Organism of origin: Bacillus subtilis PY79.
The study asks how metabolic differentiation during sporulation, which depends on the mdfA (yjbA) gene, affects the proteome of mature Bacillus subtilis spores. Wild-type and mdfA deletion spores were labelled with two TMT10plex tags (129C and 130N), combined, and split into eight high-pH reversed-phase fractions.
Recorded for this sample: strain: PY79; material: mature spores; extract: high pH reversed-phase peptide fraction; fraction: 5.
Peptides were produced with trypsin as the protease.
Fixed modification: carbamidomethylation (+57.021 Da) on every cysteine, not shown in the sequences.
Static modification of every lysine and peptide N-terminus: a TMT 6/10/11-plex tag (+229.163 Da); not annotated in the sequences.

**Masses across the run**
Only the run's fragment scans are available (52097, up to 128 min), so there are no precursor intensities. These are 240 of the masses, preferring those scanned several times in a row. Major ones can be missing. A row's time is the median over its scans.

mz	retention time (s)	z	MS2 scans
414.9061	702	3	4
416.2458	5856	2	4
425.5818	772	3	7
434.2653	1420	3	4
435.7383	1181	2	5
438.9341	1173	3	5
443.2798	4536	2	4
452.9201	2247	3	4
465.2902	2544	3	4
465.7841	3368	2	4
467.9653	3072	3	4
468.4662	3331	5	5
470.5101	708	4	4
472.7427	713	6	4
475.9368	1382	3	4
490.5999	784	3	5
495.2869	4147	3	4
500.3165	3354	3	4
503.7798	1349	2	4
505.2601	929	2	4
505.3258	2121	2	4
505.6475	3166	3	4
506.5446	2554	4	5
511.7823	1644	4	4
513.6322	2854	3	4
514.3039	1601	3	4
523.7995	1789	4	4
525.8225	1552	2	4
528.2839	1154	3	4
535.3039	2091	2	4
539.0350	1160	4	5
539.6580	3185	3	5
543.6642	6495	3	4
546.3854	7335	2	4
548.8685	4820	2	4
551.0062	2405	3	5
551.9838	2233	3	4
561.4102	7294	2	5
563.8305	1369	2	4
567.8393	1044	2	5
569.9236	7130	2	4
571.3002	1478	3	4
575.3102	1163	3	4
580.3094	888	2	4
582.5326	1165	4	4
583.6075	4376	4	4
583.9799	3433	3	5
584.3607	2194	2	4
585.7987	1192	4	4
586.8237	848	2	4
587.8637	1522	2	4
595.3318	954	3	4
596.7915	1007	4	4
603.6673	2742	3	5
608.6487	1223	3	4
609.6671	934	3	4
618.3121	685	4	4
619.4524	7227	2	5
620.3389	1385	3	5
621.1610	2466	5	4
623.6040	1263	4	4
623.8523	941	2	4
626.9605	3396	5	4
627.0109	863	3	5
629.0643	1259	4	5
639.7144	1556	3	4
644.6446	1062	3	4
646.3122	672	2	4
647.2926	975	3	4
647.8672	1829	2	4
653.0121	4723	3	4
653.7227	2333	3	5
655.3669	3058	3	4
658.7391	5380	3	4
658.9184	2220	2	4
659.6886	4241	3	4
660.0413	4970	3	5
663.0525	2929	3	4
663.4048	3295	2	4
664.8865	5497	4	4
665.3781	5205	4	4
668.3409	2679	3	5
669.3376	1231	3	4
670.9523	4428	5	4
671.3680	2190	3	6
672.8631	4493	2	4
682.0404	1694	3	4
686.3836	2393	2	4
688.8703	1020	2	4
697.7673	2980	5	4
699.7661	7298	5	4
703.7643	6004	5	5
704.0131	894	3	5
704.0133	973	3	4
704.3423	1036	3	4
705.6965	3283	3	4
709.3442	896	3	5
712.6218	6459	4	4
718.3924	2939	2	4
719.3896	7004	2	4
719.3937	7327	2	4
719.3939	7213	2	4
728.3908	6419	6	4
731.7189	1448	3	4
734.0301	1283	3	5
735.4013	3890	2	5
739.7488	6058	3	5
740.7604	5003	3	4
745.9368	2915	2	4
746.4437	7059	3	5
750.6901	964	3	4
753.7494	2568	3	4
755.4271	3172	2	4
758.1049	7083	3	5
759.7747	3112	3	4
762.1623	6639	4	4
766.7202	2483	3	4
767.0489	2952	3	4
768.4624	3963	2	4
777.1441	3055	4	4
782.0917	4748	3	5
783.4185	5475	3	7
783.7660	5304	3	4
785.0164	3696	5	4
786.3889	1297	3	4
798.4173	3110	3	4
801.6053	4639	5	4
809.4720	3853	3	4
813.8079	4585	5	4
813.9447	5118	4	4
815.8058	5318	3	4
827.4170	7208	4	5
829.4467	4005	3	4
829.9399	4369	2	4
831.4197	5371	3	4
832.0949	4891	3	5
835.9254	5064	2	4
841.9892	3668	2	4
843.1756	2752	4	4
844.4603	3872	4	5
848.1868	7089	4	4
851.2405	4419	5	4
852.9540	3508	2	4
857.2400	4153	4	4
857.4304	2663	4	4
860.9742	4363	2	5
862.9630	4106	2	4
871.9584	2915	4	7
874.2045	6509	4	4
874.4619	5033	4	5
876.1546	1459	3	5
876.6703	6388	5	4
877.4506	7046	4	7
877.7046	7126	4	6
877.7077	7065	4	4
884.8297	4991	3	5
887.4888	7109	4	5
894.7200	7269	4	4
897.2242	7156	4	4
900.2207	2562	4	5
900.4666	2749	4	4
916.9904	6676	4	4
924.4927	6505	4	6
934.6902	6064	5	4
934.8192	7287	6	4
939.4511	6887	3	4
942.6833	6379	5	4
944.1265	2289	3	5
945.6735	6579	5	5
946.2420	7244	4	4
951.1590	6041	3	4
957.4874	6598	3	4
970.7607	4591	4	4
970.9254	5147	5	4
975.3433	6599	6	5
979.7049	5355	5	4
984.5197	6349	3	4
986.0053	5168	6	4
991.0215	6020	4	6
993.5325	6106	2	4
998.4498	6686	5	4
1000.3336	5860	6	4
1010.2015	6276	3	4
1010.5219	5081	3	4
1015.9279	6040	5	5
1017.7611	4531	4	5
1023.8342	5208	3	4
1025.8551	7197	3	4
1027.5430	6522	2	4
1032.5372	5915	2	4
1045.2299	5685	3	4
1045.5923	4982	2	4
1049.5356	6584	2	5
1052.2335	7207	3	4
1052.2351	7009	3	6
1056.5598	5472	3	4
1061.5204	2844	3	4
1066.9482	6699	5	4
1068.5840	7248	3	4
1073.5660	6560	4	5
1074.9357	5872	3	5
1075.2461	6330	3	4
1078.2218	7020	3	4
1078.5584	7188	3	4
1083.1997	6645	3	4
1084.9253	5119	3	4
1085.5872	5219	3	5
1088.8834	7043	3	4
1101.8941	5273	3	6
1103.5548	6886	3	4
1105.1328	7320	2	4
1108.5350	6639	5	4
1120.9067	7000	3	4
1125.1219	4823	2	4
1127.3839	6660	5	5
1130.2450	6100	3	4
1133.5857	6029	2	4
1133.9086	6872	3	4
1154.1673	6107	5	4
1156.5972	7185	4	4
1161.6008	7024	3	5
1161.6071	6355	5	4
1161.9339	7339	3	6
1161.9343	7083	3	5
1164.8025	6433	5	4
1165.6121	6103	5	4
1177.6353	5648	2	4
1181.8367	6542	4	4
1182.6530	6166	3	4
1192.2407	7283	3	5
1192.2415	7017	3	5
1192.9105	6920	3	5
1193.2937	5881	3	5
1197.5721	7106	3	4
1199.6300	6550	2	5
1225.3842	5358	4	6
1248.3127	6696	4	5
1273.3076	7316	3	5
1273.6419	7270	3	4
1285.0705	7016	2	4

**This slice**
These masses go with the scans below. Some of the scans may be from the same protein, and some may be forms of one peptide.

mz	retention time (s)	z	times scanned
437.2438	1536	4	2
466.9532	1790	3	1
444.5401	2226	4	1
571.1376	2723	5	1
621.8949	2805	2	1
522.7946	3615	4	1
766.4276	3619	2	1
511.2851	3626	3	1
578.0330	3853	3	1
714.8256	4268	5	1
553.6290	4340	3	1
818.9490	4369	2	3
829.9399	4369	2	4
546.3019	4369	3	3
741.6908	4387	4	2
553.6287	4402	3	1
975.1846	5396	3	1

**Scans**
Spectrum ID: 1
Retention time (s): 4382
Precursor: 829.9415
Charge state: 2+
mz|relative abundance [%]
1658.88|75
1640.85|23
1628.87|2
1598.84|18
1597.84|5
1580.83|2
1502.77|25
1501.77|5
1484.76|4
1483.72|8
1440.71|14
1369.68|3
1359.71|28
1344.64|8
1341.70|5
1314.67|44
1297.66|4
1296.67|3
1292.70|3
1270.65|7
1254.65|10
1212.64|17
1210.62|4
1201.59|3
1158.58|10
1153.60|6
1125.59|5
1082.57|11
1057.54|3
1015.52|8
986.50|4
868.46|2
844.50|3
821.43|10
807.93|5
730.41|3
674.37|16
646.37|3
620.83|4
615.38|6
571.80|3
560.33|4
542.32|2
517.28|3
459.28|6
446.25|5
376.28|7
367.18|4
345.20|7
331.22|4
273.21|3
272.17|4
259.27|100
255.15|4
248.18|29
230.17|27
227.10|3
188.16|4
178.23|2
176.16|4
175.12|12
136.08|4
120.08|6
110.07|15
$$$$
Likeliest peptide: unidentified

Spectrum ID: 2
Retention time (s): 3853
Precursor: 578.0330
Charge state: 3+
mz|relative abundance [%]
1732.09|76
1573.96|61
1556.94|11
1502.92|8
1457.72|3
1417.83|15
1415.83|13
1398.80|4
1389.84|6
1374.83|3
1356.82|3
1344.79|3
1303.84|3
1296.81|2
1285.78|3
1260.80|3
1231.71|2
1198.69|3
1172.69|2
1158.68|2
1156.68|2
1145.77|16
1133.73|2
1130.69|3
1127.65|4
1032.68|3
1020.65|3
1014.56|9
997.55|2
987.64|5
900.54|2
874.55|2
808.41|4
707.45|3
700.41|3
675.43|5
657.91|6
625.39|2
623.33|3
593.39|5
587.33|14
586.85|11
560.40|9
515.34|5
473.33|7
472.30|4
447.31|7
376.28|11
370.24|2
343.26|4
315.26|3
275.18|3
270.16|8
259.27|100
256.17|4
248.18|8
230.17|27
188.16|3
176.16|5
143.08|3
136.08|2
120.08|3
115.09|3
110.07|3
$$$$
Likeliest peptide: LEDIKDIAK - 0.99
From: Uncharacterized N-acetyltransferase YuaI (yuaI, O32075)
Peak labels:
| m/z | ion |
|---|---|
| 230.17 | whole tag |
| 315.26 | a(1)+ |
| 343.26 | b(1)+ |
| 376.28 | y(1)+ |
| 447.31 | y(2)+ |
| 472.30 | b(2)+ |
| 560.40 | y(3)+ |
| 586.85 | b(6)++ |
| 587.33 | b(3)+ |
| 675.43 | y(4)+ |
| 700.41 | b(4)+ |
| 1032.68 | y(5)+ |
| 1145.77 | y(6)+ |
| 1172.69 | b(6)+ |
| 1260.80 | y(7)+ |
| 1285.78 | b(7)+ |
| 1356.82 | b(8)+ |
| 1389.84 | y(8)+ |
| 1732.09 | precursor+ |

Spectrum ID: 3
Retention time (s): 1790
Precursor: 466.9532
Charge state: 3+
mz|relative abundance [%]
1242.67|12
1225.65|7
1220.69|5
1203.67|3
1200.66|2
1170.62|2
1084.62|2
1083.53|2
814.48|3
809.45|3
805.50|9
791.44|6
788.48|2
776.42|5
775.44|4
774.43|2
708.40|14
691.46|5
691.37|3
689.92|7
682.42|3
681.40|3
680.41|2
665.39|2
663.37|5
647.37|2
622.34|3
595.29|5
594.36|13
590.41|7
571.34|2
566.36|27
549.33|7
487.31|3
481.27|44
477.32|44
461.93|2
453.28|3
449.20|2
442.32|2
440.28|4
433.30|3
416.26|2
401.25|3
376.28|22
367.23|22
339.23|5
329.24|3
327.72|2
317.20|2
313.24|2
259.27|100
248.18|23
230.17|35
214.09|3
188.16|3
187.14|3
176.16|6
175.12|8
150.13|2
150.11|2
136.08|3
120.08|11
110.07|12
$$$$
Likeliest peptide: HNINTITK - 0.99
From: Manganese-binding lipoprotein MntA (mntA, O34385)
Peak labels:
| m/z | ion |
|---|---|
| 110.07 | H immonium |
| 230.17 | whole tag |
| 339.23 | a(1)+ |
| 367.23 | b(1)+ |
| 376.28 | y(1)+ |
| 453.28 | a(2)+ |
| 477.32 | y(2)+ |
| 481.27 | b(2)+ |
| 566.36 | a(3)+ |
| 590.41 | y(3)+ |
| 594.36 | b(3)+ |
| 680.41 | a(4)+ |
| 691.37 | b(4)-NH3+ |
| 691.46 | y(4)+ |
| 708.40 | b(4)+ |
| 788.48 | y(5)-NH3+ |
| 791.44 | b(5)-H2O+ |
| 805.50 | y(5)+ |
| 809.45 | b(5)+ |

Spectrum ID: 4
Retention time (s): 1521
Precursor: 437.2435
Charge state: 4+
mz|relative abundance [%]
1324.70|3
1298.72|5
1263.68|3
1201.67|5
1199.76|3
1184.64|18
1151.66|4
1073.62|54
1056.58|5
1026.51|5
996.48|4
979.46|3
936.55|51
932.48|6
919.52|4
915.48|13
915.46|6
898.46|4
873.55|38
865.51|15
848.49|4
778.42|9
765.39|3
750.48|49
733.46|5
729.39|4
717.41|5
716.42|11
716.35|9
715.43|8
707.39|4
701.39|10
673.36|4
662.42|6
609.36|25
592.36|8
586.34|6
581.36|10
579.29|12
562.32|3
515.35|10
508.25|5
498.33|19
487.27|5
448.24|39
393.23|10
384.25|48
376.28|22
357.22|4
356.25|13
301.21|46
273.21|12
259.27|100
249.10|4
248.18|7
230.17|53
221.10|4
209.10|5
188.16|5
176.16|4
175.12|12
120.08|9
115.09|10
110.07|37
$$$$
Likeliest peptide: AM[+15.9949]PQHADAFRK - 0.99
From: Manganese-binding lipoprotein MntA (mntA, O34385)
Peak labels:
| m/z | ion |
|---|---|
| 110.07 | H immonium |
| 120.08 | F immonium |
| 209.10 | HA internal |
| 230.17 | whole tag |
| 273.21 | a(1)+ |
| 301.21 | b(1)+ |
| 376.28 | y(1)+ |
| 384.25 | b(2)-CH4SO+ |
| 448.24 | b(2)+ |
| 515.35 | y(2)-NH3+ |
| 609.36 | b(4)-CH4SO+ |
| 662.42 | y(3)-NH3+ |
| 673.36 | b(4)+ |
| 733.46 | y(4)-NH3+ |
| 750.48 | y(4)+ |
| 848.49 | y(5)-NH3+ |
| 865.51 | y(5)+ |
| 919.52 | y(6)-NH3+ |
| 932.48 | b(7)-CH4SO+ |
| 936.55 | y(6)+ |
| 979.46 | b(7)-NH3+ |
| 996.48 | b(7)+ |
| 1056.58 | y(7)-NH3+ |
| 1073.62 | y(7)+ |
| 1184.64 | y(8)-NH3+ |
| 1201.67 | y(8)+ |
| 1298.72 | y(9)+ |

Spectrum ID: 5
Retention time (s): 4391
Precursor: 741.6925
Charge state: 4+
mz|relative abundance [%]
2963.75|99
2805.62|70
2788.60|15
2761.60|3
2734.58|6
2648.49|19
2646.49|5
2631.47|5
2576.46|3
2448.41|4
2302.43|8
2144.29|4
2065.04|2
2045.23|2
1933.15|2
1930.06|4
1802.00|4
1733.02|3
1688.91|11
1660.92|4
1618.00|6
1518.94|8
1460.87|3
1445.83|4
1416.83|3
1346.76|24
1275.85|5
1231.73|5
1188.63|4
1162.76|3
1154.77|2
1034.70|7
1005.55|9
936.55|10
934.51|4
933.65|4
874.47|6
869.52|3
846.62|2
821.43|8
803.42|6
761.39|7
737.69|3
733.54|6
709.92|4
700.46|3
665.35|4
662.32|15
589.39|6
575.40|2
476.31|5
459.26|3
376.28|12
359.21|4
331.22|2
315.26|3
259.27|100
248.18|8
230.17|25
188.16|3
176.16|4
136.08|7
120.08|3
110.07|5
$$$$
Likeliest peptide: ESTDVIKDVGGELQTSIKK - 0.99
From: Uncharacterized membrane protein YhaH (yhaH, O07516)
Peak labels:
| m/z | ion |
|---|---|
| 230.17 | whole tag |
| 331.22 | a(1)+ |
| 359.21 | b(1)+ |
| 376.28 | y(1)+ |
| 662.32 | b(4)+ |
| 733.54 | y(2)+ |
| 761.39 | b(5)+ |
| 846.62 | y(3)+ |
| 874.47 | b(6)+ |
| 933.65 | y(4)+ |
| 1034.70 | y(5)+ |
| 1162.76 | y(6)+ |
| 1231.73 | b(7)+ |
| 1275.85 | y(7)+ |
| 1346.76 | b(8)+ |
| 1445.83 | b(9)+ |
| 1518.94 | y(10)+ |
| 1618.00 | y(11)+ |
| 1660.92 | a(12)+ |
| 1688.91 | b(12)+ |
| 1733.02 | y(12)+ |
| 1802.00 | b(13)+ |
| 1930.06 | b(14)+ |
| 2302.43 | y(15)+ |
| 2963.75 | precursor+ |

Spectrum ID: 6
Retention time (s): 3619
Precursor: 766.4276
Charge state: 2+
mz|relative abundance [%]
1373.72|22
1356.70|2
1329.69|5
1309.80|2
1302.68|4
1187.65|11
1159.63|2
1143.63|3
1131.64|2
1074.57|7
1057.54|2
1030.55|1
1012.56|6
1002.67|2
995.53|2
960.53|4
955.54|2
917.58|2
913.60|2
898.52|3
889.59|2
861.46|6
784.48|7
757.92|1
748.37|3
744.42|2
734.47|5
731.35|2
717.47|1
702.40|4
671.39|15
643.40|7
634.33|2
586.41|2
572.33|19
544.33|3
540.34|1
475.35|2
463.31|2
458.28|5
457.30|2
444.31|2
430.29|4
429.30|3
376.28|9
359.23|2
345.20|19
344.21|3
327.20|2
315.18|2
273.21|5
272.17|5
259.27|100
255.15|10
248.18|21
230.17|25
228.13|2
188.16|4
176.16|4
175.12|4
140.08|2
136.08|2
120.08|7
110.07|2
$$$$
Likeliest peptide: DINVINGGFTPR - 0.99
From: Uncharacterized protein YjdH (yjdH, O31649)
Peak labels:
| m/z | ion |
|---|---|
| 120.08 | F immonium |
| 175.12 | y(1)+ |
| 230.17 | whole tag |
| 255.15 | y(2)-NH3+ |
| 272.17 | y(2)+ |
| 327.20 | INV internal |
| 345.20 | b(1)+ |
| 430.29 | a(2)+ |
| 458.28 | b(2)+ |
| 544.33 | a(3)+ |
| 572.33 | b(3)+ |
| 634.33 | y(6)+ |
| 643.40 | a(4)+ |
| 671.39 | b(4)+ |
| 731.35 | y(7)-NH3+ |
| 748.37 | y(7)+ |
| 757.92 | precursor-NH3++ |
| 784.48 | b(5)+ |
| 861.46 | y(8)+ |
| 898.52 | b(6)+ |
| 955.54 | b(7)+ |
| 960.53 | y(9)+ |
| 995.53 | b(8)-NH3+ |
| 1012.56 | b(8)+ |
| 1057.54 | y(10)-NH3+ |
| 1074.57 | y(10)+ |
| 1131.64 | a(9)+ |
| 1159.63 | b(9)+ |
| 1187.65 | y(11)+ |

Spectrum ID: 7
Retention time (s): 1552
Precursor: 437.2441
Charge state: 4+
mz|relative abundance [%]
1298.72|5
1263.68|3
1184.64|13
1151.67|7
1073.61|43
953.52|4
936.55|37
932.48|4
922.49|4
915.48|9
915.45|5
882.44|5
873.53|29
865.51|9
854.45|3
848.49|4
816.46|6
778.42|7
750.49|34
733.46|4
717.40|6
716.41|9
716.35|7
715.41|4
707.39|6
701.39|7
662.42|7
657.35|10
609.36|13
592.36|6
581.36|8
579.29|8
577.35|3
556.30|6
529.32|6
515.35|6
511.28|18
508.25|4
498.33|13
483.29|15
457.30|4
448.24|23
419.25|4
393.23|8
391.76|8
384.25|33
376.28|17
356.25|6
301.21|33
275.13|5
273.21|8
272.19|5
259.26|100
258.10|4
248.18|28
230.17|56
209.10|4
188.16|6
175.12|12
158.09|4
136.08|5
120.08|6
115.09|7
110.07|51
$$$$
Same precursor as scan 4. The peaks in common include scan 4's b(1)+, b(2)+, y(1)+, y(4)+, y(5)+, y(6)+, y(7)+ and y(9)+.
Likeliest peptide: AM[+15.9949]PQHADAFRK - 0.99
From: Manganese-binding lipoprotein MntA (mntA, O34385)
Peak labels:
| m/z | ion |
|---|---|
| 110.07 | H immonium |
| 120.08 | F immonium |
| 230.17 | whole tag |
| 273.21 | a(1)+ |
| 301.21 | b(1)+ |
| 376.28 | y(1)+ |
| 384.25 | b(2)-CH4SO+ |
| 448.24 | b(2)+ |
| 515.35 | y(2)-NH3+ |
| 609.36 | b(4)-CH4SO+ |
| 662.42 | y(3)-NH3+ |
| 733.46 | y(4)-NH3+ |
| 750.49 | y(4)+ |
| 848.49 | y(5)-NH3+ |
| 865.51 | y(5)+ |
| 932.48 | b(7)-CH4SO+ |
| 936.55 | y(6)+ |
| 1073.61 | y(7)+ |
| 1184.64 | y(8)-NH3+ |
| 1298.72 | y(9)+ |

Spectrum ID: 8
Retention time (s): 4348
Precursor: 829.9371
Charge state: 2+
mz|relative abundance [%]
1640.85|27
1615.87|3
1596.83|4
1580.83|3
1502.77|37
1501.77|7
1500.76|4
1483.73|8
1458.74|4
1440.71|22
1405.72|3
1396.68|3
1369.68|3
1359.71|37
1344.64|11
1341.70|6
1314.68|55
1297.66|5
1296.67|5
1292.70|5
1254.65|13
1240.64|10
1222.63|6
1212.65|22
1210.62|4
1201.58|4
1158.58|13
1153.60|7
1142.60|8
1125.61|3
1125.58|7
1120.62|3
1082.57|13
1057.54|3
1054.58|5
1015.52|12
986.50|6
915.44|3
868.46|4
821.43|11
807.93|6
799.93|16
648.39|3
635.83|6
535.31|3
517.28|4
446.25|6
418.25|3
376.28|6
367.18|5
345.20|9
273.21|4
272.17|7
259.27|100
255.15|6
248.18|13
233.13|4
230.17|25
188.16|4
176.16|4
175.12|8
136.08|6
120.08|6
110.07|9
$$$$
Likeliest peptide: no confident match

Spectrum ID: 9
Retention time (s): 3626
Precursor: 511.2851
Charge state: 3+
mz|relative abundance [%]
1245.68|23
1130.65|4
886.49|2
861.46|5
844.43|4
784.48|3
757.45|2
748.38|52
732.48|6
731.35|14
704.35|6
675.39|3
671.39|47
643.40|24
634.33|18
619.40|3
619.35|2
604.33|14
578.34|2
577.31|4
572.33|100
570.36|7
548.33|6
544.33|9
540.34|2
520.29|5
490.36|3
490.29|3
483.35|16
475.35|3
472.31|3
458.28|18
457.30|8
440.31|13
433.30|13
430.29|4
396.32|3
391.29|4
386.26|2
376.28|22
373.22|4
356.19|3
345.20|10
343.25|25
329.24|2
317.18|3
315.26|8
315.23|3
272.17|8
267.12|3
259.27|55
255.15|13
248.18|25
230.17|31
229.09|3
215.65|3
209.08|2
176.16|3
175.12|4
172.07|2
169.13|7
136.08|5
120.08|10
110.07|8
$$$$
Same neutral mass as scan 6, in a different charge state and at about the same time. Shared peaks include scan 6's b(3)+, b(4)+, b(5)+, y(1)+, y(2)+, y(6)+, y(7)+ and y(8)+.
Likeliest peptide: DINVINGGFTPR - 0.99
From: Uncharacterized protein YjdH (yjdH, O31649)
Peak labels:
| m/z | ion |
|---|---|
| 120.08 | F immonium |
| 172.07 | NG internal |
| 175.12 | y(1)+ |
| 229.09 | NGG internal |
| 230.17 | whole tag |
| 255.15 | y(2)-NH3+ |
| 272.17 | y(2)+ |
| 345.20 | b(1)+ |
| 356.19 | y(3)-NH3+ |
| 373.22 | y(3)+ |
| 430.29 | a(2)+ |
| 458.28 | b(2)+ |
| 520.29 | y(4)+ |
| 544.33 | a(3)+ |
| 572.33 | b(3)+ |
| 577.31 | y(5)+ |
| 634.33 | y(6)+ |
| 643.40 | a(4)+ |
| 671.39 | b(4)+ |
| 731.35 | y(7)-NH3+ |
| 748.38 | y(7)+ |
| 784.48 | b(5)+ |
| 844.43 | y(8)-NH3+ |
| 861.46 | y(8)+ |

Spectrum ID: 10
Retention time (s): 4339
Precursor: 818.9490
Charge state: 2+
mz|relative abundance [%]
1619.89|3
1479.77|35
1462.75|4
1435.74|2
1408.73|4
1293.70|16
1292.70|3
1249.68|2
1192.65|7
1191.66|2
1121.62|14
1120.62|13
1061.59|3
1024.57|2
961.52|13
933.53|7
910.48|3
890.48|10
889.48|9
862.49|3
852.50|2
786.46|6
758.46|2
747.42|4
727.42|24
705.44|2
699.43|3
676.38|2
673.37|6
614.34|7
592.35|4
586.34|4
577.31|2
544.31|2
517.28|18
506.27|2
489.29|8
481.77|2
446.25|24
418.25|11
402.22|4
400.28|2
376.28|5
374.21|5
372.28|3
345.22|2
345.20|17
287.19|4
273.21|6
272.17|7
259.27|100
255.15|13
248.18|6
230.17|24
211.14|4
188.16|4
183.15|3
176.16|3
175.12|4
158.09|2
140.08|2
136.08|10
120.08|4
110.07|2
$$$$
Likeliest peptide: DTAPLYAVASFPR - 0.99
From: Uncharacterized protein YjdH (yjdH, O31649)
Peak labels:
| m/z | ion |
|---|---|
| 120.08 | F immonium |
| 136.08 | Y immonium |
| 158.09 | y(1)-NH3+ |
| 175.12 | y(1)+ |
| 230.17 | whole tag |
| 255.15 | y(2)-NH3+ |
| 272.17 | y(2)+ |
| 345.20 | b(1)+ |
| 374.21 | y(7)++ |
| 402.22 | y(3)-NH3+ |
| 418.25 | a(2)+ |
| 446.25 | b(2)+ |
| 489.29 | a(3)+ |
| 506.27 | y(4)+ |
| 517.28 | b(3)+ |
| 544.31 | PLYAV internal |
| 577.31 | y(5)+ |
| 676.38 | y(6)+ |
| 699.43 | a(5)+ |
| 727.42 | b(5)+ |
| 747.42 | y(7)+ |
| 862.49 | a(6)+ |
| 890.48 | b(6)+ |
| 910.48 | y(8)+ |
| 933.53 | a(7)+ |
| 961.52 | b(7)+ |
| 1120.62 | y(10)+ |
| 1121.62 | y(10)+ isotope |
| 1191.66 | y(11)+ |
| 1292.70 | y(12)+ |

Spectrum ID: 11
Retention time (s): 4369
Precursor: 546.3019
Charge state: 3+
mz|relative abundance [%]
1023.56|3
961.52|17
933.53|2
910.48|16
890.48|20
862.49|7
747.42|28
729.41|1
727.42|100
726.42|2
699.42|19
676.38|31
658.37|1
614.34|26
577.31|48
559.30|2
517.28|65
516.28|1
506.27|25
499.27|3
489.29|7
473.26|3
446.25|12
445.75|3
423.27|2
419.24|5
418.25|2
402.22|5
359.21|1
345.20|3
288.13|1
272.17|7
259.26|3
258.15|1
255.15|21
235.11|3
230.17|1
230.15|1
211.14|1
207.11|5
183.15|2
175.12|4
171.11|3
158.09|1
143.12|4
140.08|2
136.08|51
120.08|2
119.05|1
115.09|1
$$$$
The same neutral mass as scan 10, at another charge. The peaks in common include that scan's b(7)+, y(1)+, y(2)+, y(4)+, y(5)+, y(6)+, y(7)+ and y(8)+.
Likeliest peptide: DTAPLYAVASFPR - 0.99
From: Uncharacterized protein YjdH (yjdH, O31649)
Peak labels:
| m/z | ion |
|---|---|
| 120.08 | F immonium |
| 136.08 | Y immonium |
| 143.12 | AV-CO internal |
| 158.09 | y(1)-NH3+ |
| 171.11 | AV internal |
| 175.12 | y(1)+ |
| 183.15 | PL-CO internal |
| 207.11 | YA-CO internal |
| 211.14 | PL internal |
| 230.17 | whole tag |
| 235.11 | YA internal |
| 255.15 | y(2)-NH3+ |
| 258.15 | VAS internal |
| 272.17 | y(2)+ |
| 345.20 | b(1)+ |
| 402.22 | y(3)-NH3+ |
| 418.25 | a(2)+ |
| 419.24 | y(3)+ |
| 446.25 | b(2)+ |
| 489.29 | a(3)+ |
| 499.27 | b(3)-H2O+ |
| 506.27 | y(4)+ |
| 517.28 | b(3)+ |
| 559.30 | y(5)-H2O+ |
| 577.31 | y(5)+ |
| 614.34 | b(4)+ |
| 658.37 | y(6)-H2O+ |
| 676.38 | y(6)+ |
| 699.42 | a(5)+ |
| 727.42 | b(5)+ |
| 729.41 | y(7)-H2O+ |
| 747.42 | y(7)+ |
| 862.49 | a(6)+ |
| 890.48 | b(6)+ |
| 910.48 | y(8)+ |
| 933.53 | a(7)+ |
| 961.52 | b(7)+ |
| 1023.56 | y(9)+ |

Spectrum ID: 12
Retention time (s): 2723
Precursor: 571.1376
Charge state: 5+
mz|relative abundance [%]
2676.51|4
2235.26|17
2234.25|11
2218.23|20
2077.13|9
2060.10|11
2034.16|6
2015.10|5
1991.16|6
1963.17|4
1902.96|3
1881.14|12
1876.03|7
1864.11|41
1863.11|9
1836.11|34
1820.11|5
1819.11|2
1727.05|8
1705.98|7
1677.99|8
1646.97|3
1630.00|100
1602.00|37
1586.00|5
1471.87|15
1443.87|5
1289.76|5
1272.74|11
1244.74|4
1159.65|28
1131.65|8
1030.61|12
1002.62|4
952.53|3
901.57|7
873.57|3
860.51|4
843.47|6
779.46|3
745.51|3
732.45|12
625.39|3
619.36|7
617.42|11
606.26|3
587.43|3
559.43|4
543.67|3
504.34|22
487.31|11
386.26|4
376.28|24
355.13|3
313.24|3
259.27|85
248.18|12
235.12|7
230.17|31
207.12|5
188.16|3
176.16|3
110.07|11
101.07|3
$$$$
Likeliest peptide: KWQEEIKPHQQDLQK - 0.99
From: Uncharacterized membrane protein YhaH (yhaH, O07516)
Peak labels:
| m/z | ion |
|---|---|
| 101.07 | Q immonium |
| 110.07 | H immonium |
| 207.12 | PH-CO internal |
| 230.17 | whole tag |
| 235.12 | PH internal |
| 376.28 | y(1)+ |
| 487.31 | y(2)-NH3+ |
| 504.34 | y(2)+ |
| 559.43 | a(1)+ |
| 587.43 | b(1)+ |
| 606.26 | PHQQD internal |
| 617.42 | y(3)+ |
| 732.45 | y(4)+ |
| 745.51 | a(2)+ |
| 843.47 | y(5)-NH3+ |
| 860.51 | y(5)+ |
| 873.57 | a(3)+ |
| 901.57 | b(3)+ |
| 1002.62 | a(4)+ |
| 1030.61 | b(4)+ |
| 1159.65 | b(5)+ |
| 1244.74 | a(6)+ |
| 1272.74 | b(6)+ |
| 1602.00 | a(7)+ |
| 1630.00 | b(7)+ |
| 1727.05 | b(8)+ |
| 1836.11 | a(9)+ |
| 1864.11 | b(9)+ |
| 2218.23 | b(12)-NH3+ |
| 2235.26 | b(12)+ |

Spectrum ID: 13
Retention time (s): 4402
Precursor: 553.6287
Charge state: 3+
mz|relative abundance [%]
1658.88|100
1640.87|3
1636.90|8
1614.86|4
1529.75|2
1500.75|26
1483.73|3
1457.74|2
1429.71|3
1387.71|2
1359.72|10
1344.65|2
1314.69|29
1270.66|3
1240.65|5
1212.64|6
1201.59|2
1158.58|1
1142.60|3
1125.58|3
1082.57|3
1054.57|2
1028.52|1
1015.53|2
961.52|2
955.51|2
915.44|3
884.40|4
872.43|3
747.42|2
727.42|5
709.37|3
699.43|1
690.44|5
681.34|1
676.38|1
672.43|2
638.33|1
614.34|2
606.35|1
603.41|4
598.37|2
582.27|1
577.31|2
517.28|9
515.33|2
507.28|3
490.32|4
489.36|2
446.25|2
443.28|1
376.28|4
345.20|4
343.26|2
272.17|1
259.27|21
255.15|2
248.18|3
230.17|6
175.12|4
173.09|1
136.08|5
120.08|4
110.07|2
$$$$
Likeliest peptide: unidentified

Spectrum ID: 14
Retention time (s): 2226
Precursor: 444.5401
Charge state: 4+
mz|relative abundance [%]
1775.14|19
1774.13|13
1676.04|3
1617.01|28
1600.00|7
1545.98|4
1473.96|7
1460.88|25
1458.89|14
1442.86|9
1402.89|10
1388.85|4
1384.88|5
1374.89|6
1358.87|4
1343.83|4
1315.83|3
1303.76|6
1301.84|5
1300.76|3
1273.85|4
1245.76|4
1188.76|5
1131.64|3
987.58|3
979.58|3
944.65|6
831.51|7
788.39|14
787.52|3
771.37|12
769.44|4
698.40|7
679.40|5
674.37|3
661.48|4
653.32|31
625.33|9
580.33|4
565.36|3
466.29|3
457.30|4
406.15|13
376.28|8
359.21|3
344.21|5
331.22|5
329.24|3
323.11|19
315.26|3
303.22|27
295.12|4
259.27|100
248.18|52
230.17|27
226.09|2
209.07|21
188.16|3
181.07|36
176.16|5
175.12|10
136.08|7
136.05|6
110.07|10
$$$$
Likeliest peptide: EKDKLTVVR - 0.90
From: Uncharacterized protein YqeY (yqeY, P54464)
Peak labels:
| m/z | ion |
|---|---|
| 175.12 | y(1)+ |
| 230.17 | whole tag |
| 331.22 | a(1)+ |
| 359.21 | b(1)+ |
| 831.51 | b(3)+ |
| 944.65 | y(6)+ |
| 1188.76 | b(4)+ |
| 1273.85 | a(5)+ |
| 1301.84 | b(5)+ |
| 1374.89 | a(6)+ |
| 1384.88 | b(6)-H2O+ |
| 1402.89 | b(6)+ |
| 1775.14 | precursor+ |

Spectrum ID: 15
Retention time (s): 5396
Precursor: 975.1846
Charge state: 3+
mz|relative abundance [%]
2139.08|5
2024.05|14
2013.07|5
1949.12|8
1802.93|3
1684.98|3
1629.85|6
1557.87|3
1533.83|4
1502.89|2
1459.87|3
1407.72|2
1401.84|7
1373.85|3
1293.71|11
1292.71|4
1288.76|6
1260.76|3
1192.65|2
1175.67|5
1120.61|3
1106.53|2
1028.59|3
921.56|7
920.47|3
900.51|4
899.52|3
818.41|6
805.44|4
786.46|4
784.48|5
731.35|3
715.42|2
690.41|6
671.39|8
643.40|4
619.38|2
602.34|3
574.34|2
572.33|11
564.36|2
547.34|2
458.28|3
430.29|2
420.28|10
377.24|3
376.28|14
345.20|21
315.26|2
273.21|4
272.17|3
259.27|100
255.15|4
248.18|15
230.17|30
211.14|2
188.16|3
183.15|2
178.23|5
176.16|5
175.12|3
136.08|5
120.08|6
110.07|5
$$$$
Likeliest peptide: DINVIN[+0.9840]GGFTPRDTAPLYAVASFPR selected as M+2 - 0.90
From: Uncharacterized protein YjdH (yjdH, O31649)
Peak labels:
| m/z | ion |
|---|---|
| 120.08 | F immonium |
| 136.08 | Y immonium |
| 175.12 | y(1)+ |
| 230.17 | whole tag |
| 255.15 | y(2)-NH3+ |
| 272.17 | y(2)+ |
| 345.20 | b(1)+ |
| 430.29 | a(2)+ |
| 458.28 | b(2)+ |
| 572.33 | b(3)+ |
| 643.40 | a(4)+ |
| 671.39 | b(4)+ |
| 784.48 | b(5)+ |
| 1120.61 | y(10)+ |
| 1292.71 | y(12)+ |
| 1293.71 | y(12)+ isotope |
| 1407.72 | y(13)+ |
| 1629.85 | b(13)+ |

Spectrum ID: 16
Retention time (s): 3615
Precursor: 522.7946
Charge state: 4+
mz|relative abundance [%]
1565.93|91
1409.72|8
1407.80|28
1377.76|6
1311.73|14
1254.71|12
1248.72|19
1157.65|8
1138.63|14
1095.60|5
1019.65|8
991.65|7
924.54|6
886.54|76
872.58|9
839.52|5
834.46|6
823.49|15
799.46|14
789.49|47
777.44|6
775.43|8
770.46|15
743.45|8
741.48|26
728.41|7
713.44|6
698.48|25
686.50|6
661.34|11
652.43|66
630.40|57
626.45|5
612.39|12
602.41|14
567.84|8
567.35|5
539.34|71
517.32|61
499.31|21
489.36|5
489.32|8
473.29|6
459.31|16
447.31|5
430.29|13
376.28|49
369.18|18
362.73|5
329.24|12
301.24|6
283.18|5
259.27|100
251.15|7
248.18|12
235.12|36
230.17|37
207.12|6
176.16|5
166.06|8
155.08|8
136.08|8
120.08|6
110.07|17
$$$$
Likeliest peptide: VTSLM[+15.9949]GPGVDPHLYK - 0.99
From: Manganese-binding lipoprotein MntA (mntA, O34385)
Peak labels:
| m/z | ion |
|---|---|
| 110.07 | H immonium |
| 136.08 | Y immonium |
| 155.08 | GP internal |
| 207.12 | PH-CO internal |
| 230.17 | whole tag |
| 235.12 | PH internal |
| 251.15 | HL internal |
| 301.24 | a(1)+ |
| 329.24 | b(1)+ |
| 369.18 | PGVD internal |
| 376.28 | y(1)+ |
| 430.29 | b(2)+ |
| 489.32 | a(3)+ |
| 499.31 | b(3)-H2O+ |
| 517.32 | b(3)+ |
| 539.34 | y(2)+ |
| 602.41 | a(4)+ |
| 612.39 | b(4)-H2O+ |
| 630.40 | b(4)+ |
| 652.43 | y(3)+ |
| 713.44 | b(5)-CH4SO+ |
| 770.46 | b(6)-CH4SO+ |
| 775.43 | b(13)++ |
| 777.44 | b(5)+ |
| 789.49 | y(4)+ |
| 834.46 | b(6)+ |
| 886.54 | y(5)+ |
| 924.54 | b(8)-CH4SO+ |
| 1138.63 | b(10)-CH4SO+ |
| 1157.65 | y(8)+ |
| 1254.71 | y(9)+ |
| 1311.73 | y(10)+ |

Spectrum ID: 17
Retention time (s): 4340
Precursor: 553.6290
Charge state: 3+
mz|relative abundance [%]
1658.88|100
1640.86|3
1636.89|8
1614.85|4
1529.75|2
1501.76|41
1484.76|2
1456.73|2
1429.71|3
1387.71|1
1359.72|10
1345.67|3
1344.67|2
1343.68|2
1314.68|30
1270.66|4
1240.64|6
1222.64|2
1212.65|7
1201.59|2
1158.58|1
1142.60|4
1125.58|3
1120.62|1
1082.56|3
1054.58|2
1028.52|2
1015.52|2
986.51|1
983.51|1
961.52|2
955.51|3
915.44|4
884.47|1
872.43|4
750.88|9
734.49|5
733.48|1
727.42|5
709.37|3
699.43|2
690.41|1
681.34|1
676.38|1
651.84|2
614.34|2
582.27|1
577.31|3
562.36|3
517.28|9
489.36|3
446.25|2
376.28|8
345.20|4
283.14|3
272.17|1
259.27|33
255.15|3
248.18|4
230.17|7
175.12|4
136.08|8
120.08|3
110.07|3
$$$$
Likeliest peptide: no reliable match

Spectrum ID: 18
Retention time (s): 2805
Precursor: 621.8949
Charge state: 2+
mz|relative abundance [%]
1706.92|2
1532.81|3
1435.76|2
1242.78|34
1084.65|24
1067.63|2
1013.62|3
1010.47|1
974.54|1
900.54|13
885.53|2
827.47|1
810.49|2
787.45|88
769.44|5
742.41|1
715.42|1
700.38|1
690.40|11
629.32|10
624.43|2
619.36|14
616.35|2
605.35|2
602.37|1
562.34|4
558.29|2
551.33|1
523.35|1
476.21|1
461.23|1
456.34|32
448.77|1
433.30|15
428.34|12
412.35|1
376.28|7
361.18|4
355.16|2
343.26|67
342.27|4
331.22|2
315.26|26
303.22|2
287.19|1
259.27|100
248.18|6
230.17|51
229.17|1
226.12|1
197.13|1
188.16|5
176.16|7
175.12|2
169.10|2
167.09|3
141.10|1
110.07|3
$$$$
Likeliest peptide: LIPAGEGK - 0.99
From: Manganese-binding lipoprotein MntA (mntA, O34385)
Peak labels:
| m/z | ion |
|---|---|
| 141.10 | PA-CO internal |
| 169.10 | PA internal |
| 226.12 | PAG internal |
| 230.17 | whole tag |
| 315.26 | a(1)+ |
| 343.26 | b(1)+ |
| 355.16 | PAGE internal |
| 376.28 | y(1)+ |
| 428.34 | a(2)+ |
| 433.30 | y(2)+ |
| 456.34 | b(2)+ |
| 562.34 | y(3)+ |
| 619.36 | y(4)+ |
| 624.43 | b(4)+ |
| 690.40 | y(5)+ |
| 769.44 | y(6)-H2O+ |
| 787.45 | y(6)+ |
| 810.49 | b(6)+ |
| 900.54 | y(7)+ |
| 1242.78 | precursor+ |
Likely also present: TTPSVVAFKDGER, 3+, precursor 622.36. Ions: y(1)+ 175.12, y(3)+ 361.18, y(4)+ 476.21, b(4)+ 616.35, b(5)+ 715.42, b(7)+ 885.53

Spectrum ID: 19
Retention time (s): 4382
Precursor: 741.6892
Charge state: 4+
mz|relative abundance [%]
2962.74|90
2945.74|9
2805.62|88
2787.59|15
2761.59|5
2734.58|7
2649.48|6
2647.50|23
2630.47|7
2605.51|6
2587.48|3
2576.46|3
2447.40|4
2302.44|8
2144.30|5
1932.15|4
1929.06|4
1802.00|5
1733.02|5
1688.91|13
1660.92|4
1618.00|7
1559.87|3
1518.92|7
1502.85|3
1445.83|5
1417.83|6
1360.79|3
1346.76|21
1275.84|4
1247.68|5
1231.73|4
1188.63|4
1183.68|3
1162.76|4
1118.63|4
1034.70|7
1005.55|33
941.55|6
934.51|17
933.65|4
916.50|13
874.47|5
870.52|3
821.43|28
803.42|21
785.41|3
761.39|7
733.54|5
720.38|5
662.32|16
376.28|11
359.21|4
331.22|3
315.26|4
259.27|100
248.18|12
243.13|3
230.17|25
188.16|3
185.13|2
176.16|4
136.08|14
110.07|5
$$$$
Same precursor as scan 5 and at about the same time. The peaks in common include that scan's y(4)+, y(5)+, y(6)+, y(7)+, y(10)+, y(11)+, y(12)+ and y(15)+.
Likeliest peptide: ESTDVIKDVGGELQTSIKK - 0.99
From: Uncharacterized membrane protein YhaH (yhaH, O07516)
Peak labels:
| m/z | ion |
|---|---|
| 230.17 | whole tag |
| 331.22 | a(1)+ |
| 359.21 | b(1)+ |
| 376.28 | y(1)+ |
| 662.32 | b(4)+ |
| 733.54 | y(2)+ |
| 761.39 | b(5)+ |
| 874.47 | b(6)+ |
| 933.65 | y(4)+ |
| 1034.70 | y(5)+ |
| 1162.76 | y(6)+ |
| 1231.73 | b(7)+ |
| 1275.84 | y(7)+ |
| 1346.76 | b(8)+ |
| 1417.83 | a(9)+ |
| 1445.83 | b(9)+ |
| 1502.85 | b(10)+ |
| 1518.92 | y(10)+ |
| 1559.87 | b(11)+ |
| 1618.00 | y(11)+ |
| 1660.92 | a(12)+ |
| 1688.91 | b(12)+ |
| 1733.02 | y(12)+ |
| 1802.00 | b(13)+ |
| 2302.44 | y(15)+ |

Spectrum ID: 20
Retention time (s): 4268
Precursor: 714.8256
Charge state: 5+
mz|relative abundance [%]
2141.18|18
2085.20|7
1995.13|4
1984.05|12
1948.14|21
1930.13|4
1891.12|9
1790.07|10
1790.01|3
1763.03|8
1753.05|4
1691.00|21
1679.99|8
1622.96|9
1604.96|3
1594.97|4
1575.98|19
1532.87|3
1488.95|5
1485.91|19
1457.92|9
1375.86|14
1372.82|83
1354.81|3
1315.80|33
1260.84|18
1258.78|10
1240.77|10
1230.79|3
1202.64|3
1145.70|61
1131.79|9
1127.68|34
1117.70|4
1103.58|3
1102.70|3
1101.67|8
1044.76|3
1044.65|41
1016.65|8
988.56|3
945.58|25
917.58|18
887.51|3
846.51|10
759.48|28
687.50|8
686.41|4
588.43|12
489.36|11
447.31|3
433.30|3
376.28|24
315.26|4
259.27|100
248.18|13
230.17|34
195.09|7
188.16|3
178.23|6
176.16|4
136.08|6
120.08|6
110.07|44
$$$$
Likeliest peptide: KGDSVVTIGGLHGTVDSIDESKVVIK - 0.99
From: Sec translocon accessory complex subunit YrbF (yrbF, O32052)
Peak labels:
| m/z | ion |
|---|---|
| 110.07 | H immonium |
| 195.09 | HG internal |
| 230.17 | whole tag |
| 376.28 | y(1)+ |
| 489.36 | y(2)+ |
| 588.43 | y(3)+ |
| 687.50 | y(4)+ |
| 759.48 | b(3)+ |
| 846.51 | b(4)+ |
| 917.58 | a(5)+ |
| 945.58 | b(5)+ |
| 1016.65 | a(6)+ |
| 1044.65 | b(6)+ |
| 1044.76 | y(5)+ |
| 1117.70 | a(7)+ |
| 1127.68 | b(7)-H2O+ |
| 1131.79 | y(6)+ |
| 1145.70 | b(7)+ |
| 1230.79 | a(8)+ |
| 1240.77 | b(8)-H2O+ |
| 1258.78 | b(8)+ |
| 1260.84 | y(7)+ |
| 1315.80 | b(9)+ |
| 1354.81 | b(10)-H2O+ |
| 1372.82 | b(10)+ |
| 1375.86 | y(8)+ |
| 1457.92 | a(11)+ |
| 1485.91 | b(11)+ |
| 1488.95 | y(9)+ |
| 1532.87 | b(24)-NH3++ |
| 1575.98 | y(10)+ |
| 1594.97 | a(12)+ |
| 1604.96 | b(12)-H2O+ |
| 1622.96 | b(12)+ |
| 1679.99 | b(13)+ |
| 1691.00 | y(11)+ |
| 1763.03 | b(14)-H2O+ |
| 1790.07 | y(12)+ |
| 1891.12 | y(13)+ |
| 1930.13 | y(14)-H2O+ |
| 1948.14 | y(14)+ |
| 1995.13 | b(16)+ |
| 2085.20 | y(15)+ |

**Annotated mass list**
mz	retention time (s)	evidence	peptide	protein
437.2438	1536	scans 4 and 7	AM[+15.9949]PQHADAFRK	mntA
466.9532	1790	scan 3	HNINTITK	mntA
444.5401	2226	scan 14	EKDKLTVVR	yqeY
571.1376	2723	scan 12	KWQEEIKPHQQDLQK	yhaH
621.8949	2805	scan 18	LIPAGEGK	mntA
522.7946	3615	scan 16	VTSLM[+15.9949]GPGVDPHLYK	mntA
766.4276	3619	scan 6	DINVINGGFTPR	yjdH
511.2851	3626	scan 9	DINVINGGFTPR	yjdH
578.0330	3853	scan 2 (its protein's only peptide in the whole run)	LEDIKDIAK	yuaI (rests on one peptide)
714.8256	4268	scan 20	KGDSVVTIGGLHGTVDSIDESKVVIK	yrbF
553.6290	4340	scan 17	unassigned	-
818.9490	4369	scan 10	DTAPLYAVASFPR	yjdH
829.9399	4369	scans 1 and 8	unassigned	-
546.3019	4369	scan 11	DTAPLYAVASFPR	yjdH
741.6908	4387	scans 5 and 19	ESTDVIKDVGGELQTSIKK	yhaH
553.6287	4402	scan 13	unassigned	-
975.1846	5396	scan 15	DINVIN[+0.9840]GGFTPRDTAPLYAVASFPR selected as M+2	yjdH

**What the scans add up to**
- Scans 3, 4, 7, 16 and 18: 4 peptides of Manganese-binding lipoprotein MntA (mntA, O34385). These scans cover residues 55-69, 120-127, 154-164 and 296-303 of its 306 residues.
- Scans 5, 12 and 19: 2 peptides of Uncharacterized membrane protein YhaH (yhaH, O07516). These scans cover residues 68-100 of its 118 residues.
- Scans 6, 9, 10, 11 and 15: 3 peptides of Uncharacterized protein YjdH (yjdH, O31649). These scans cover residues 80-104 of its 131 residues.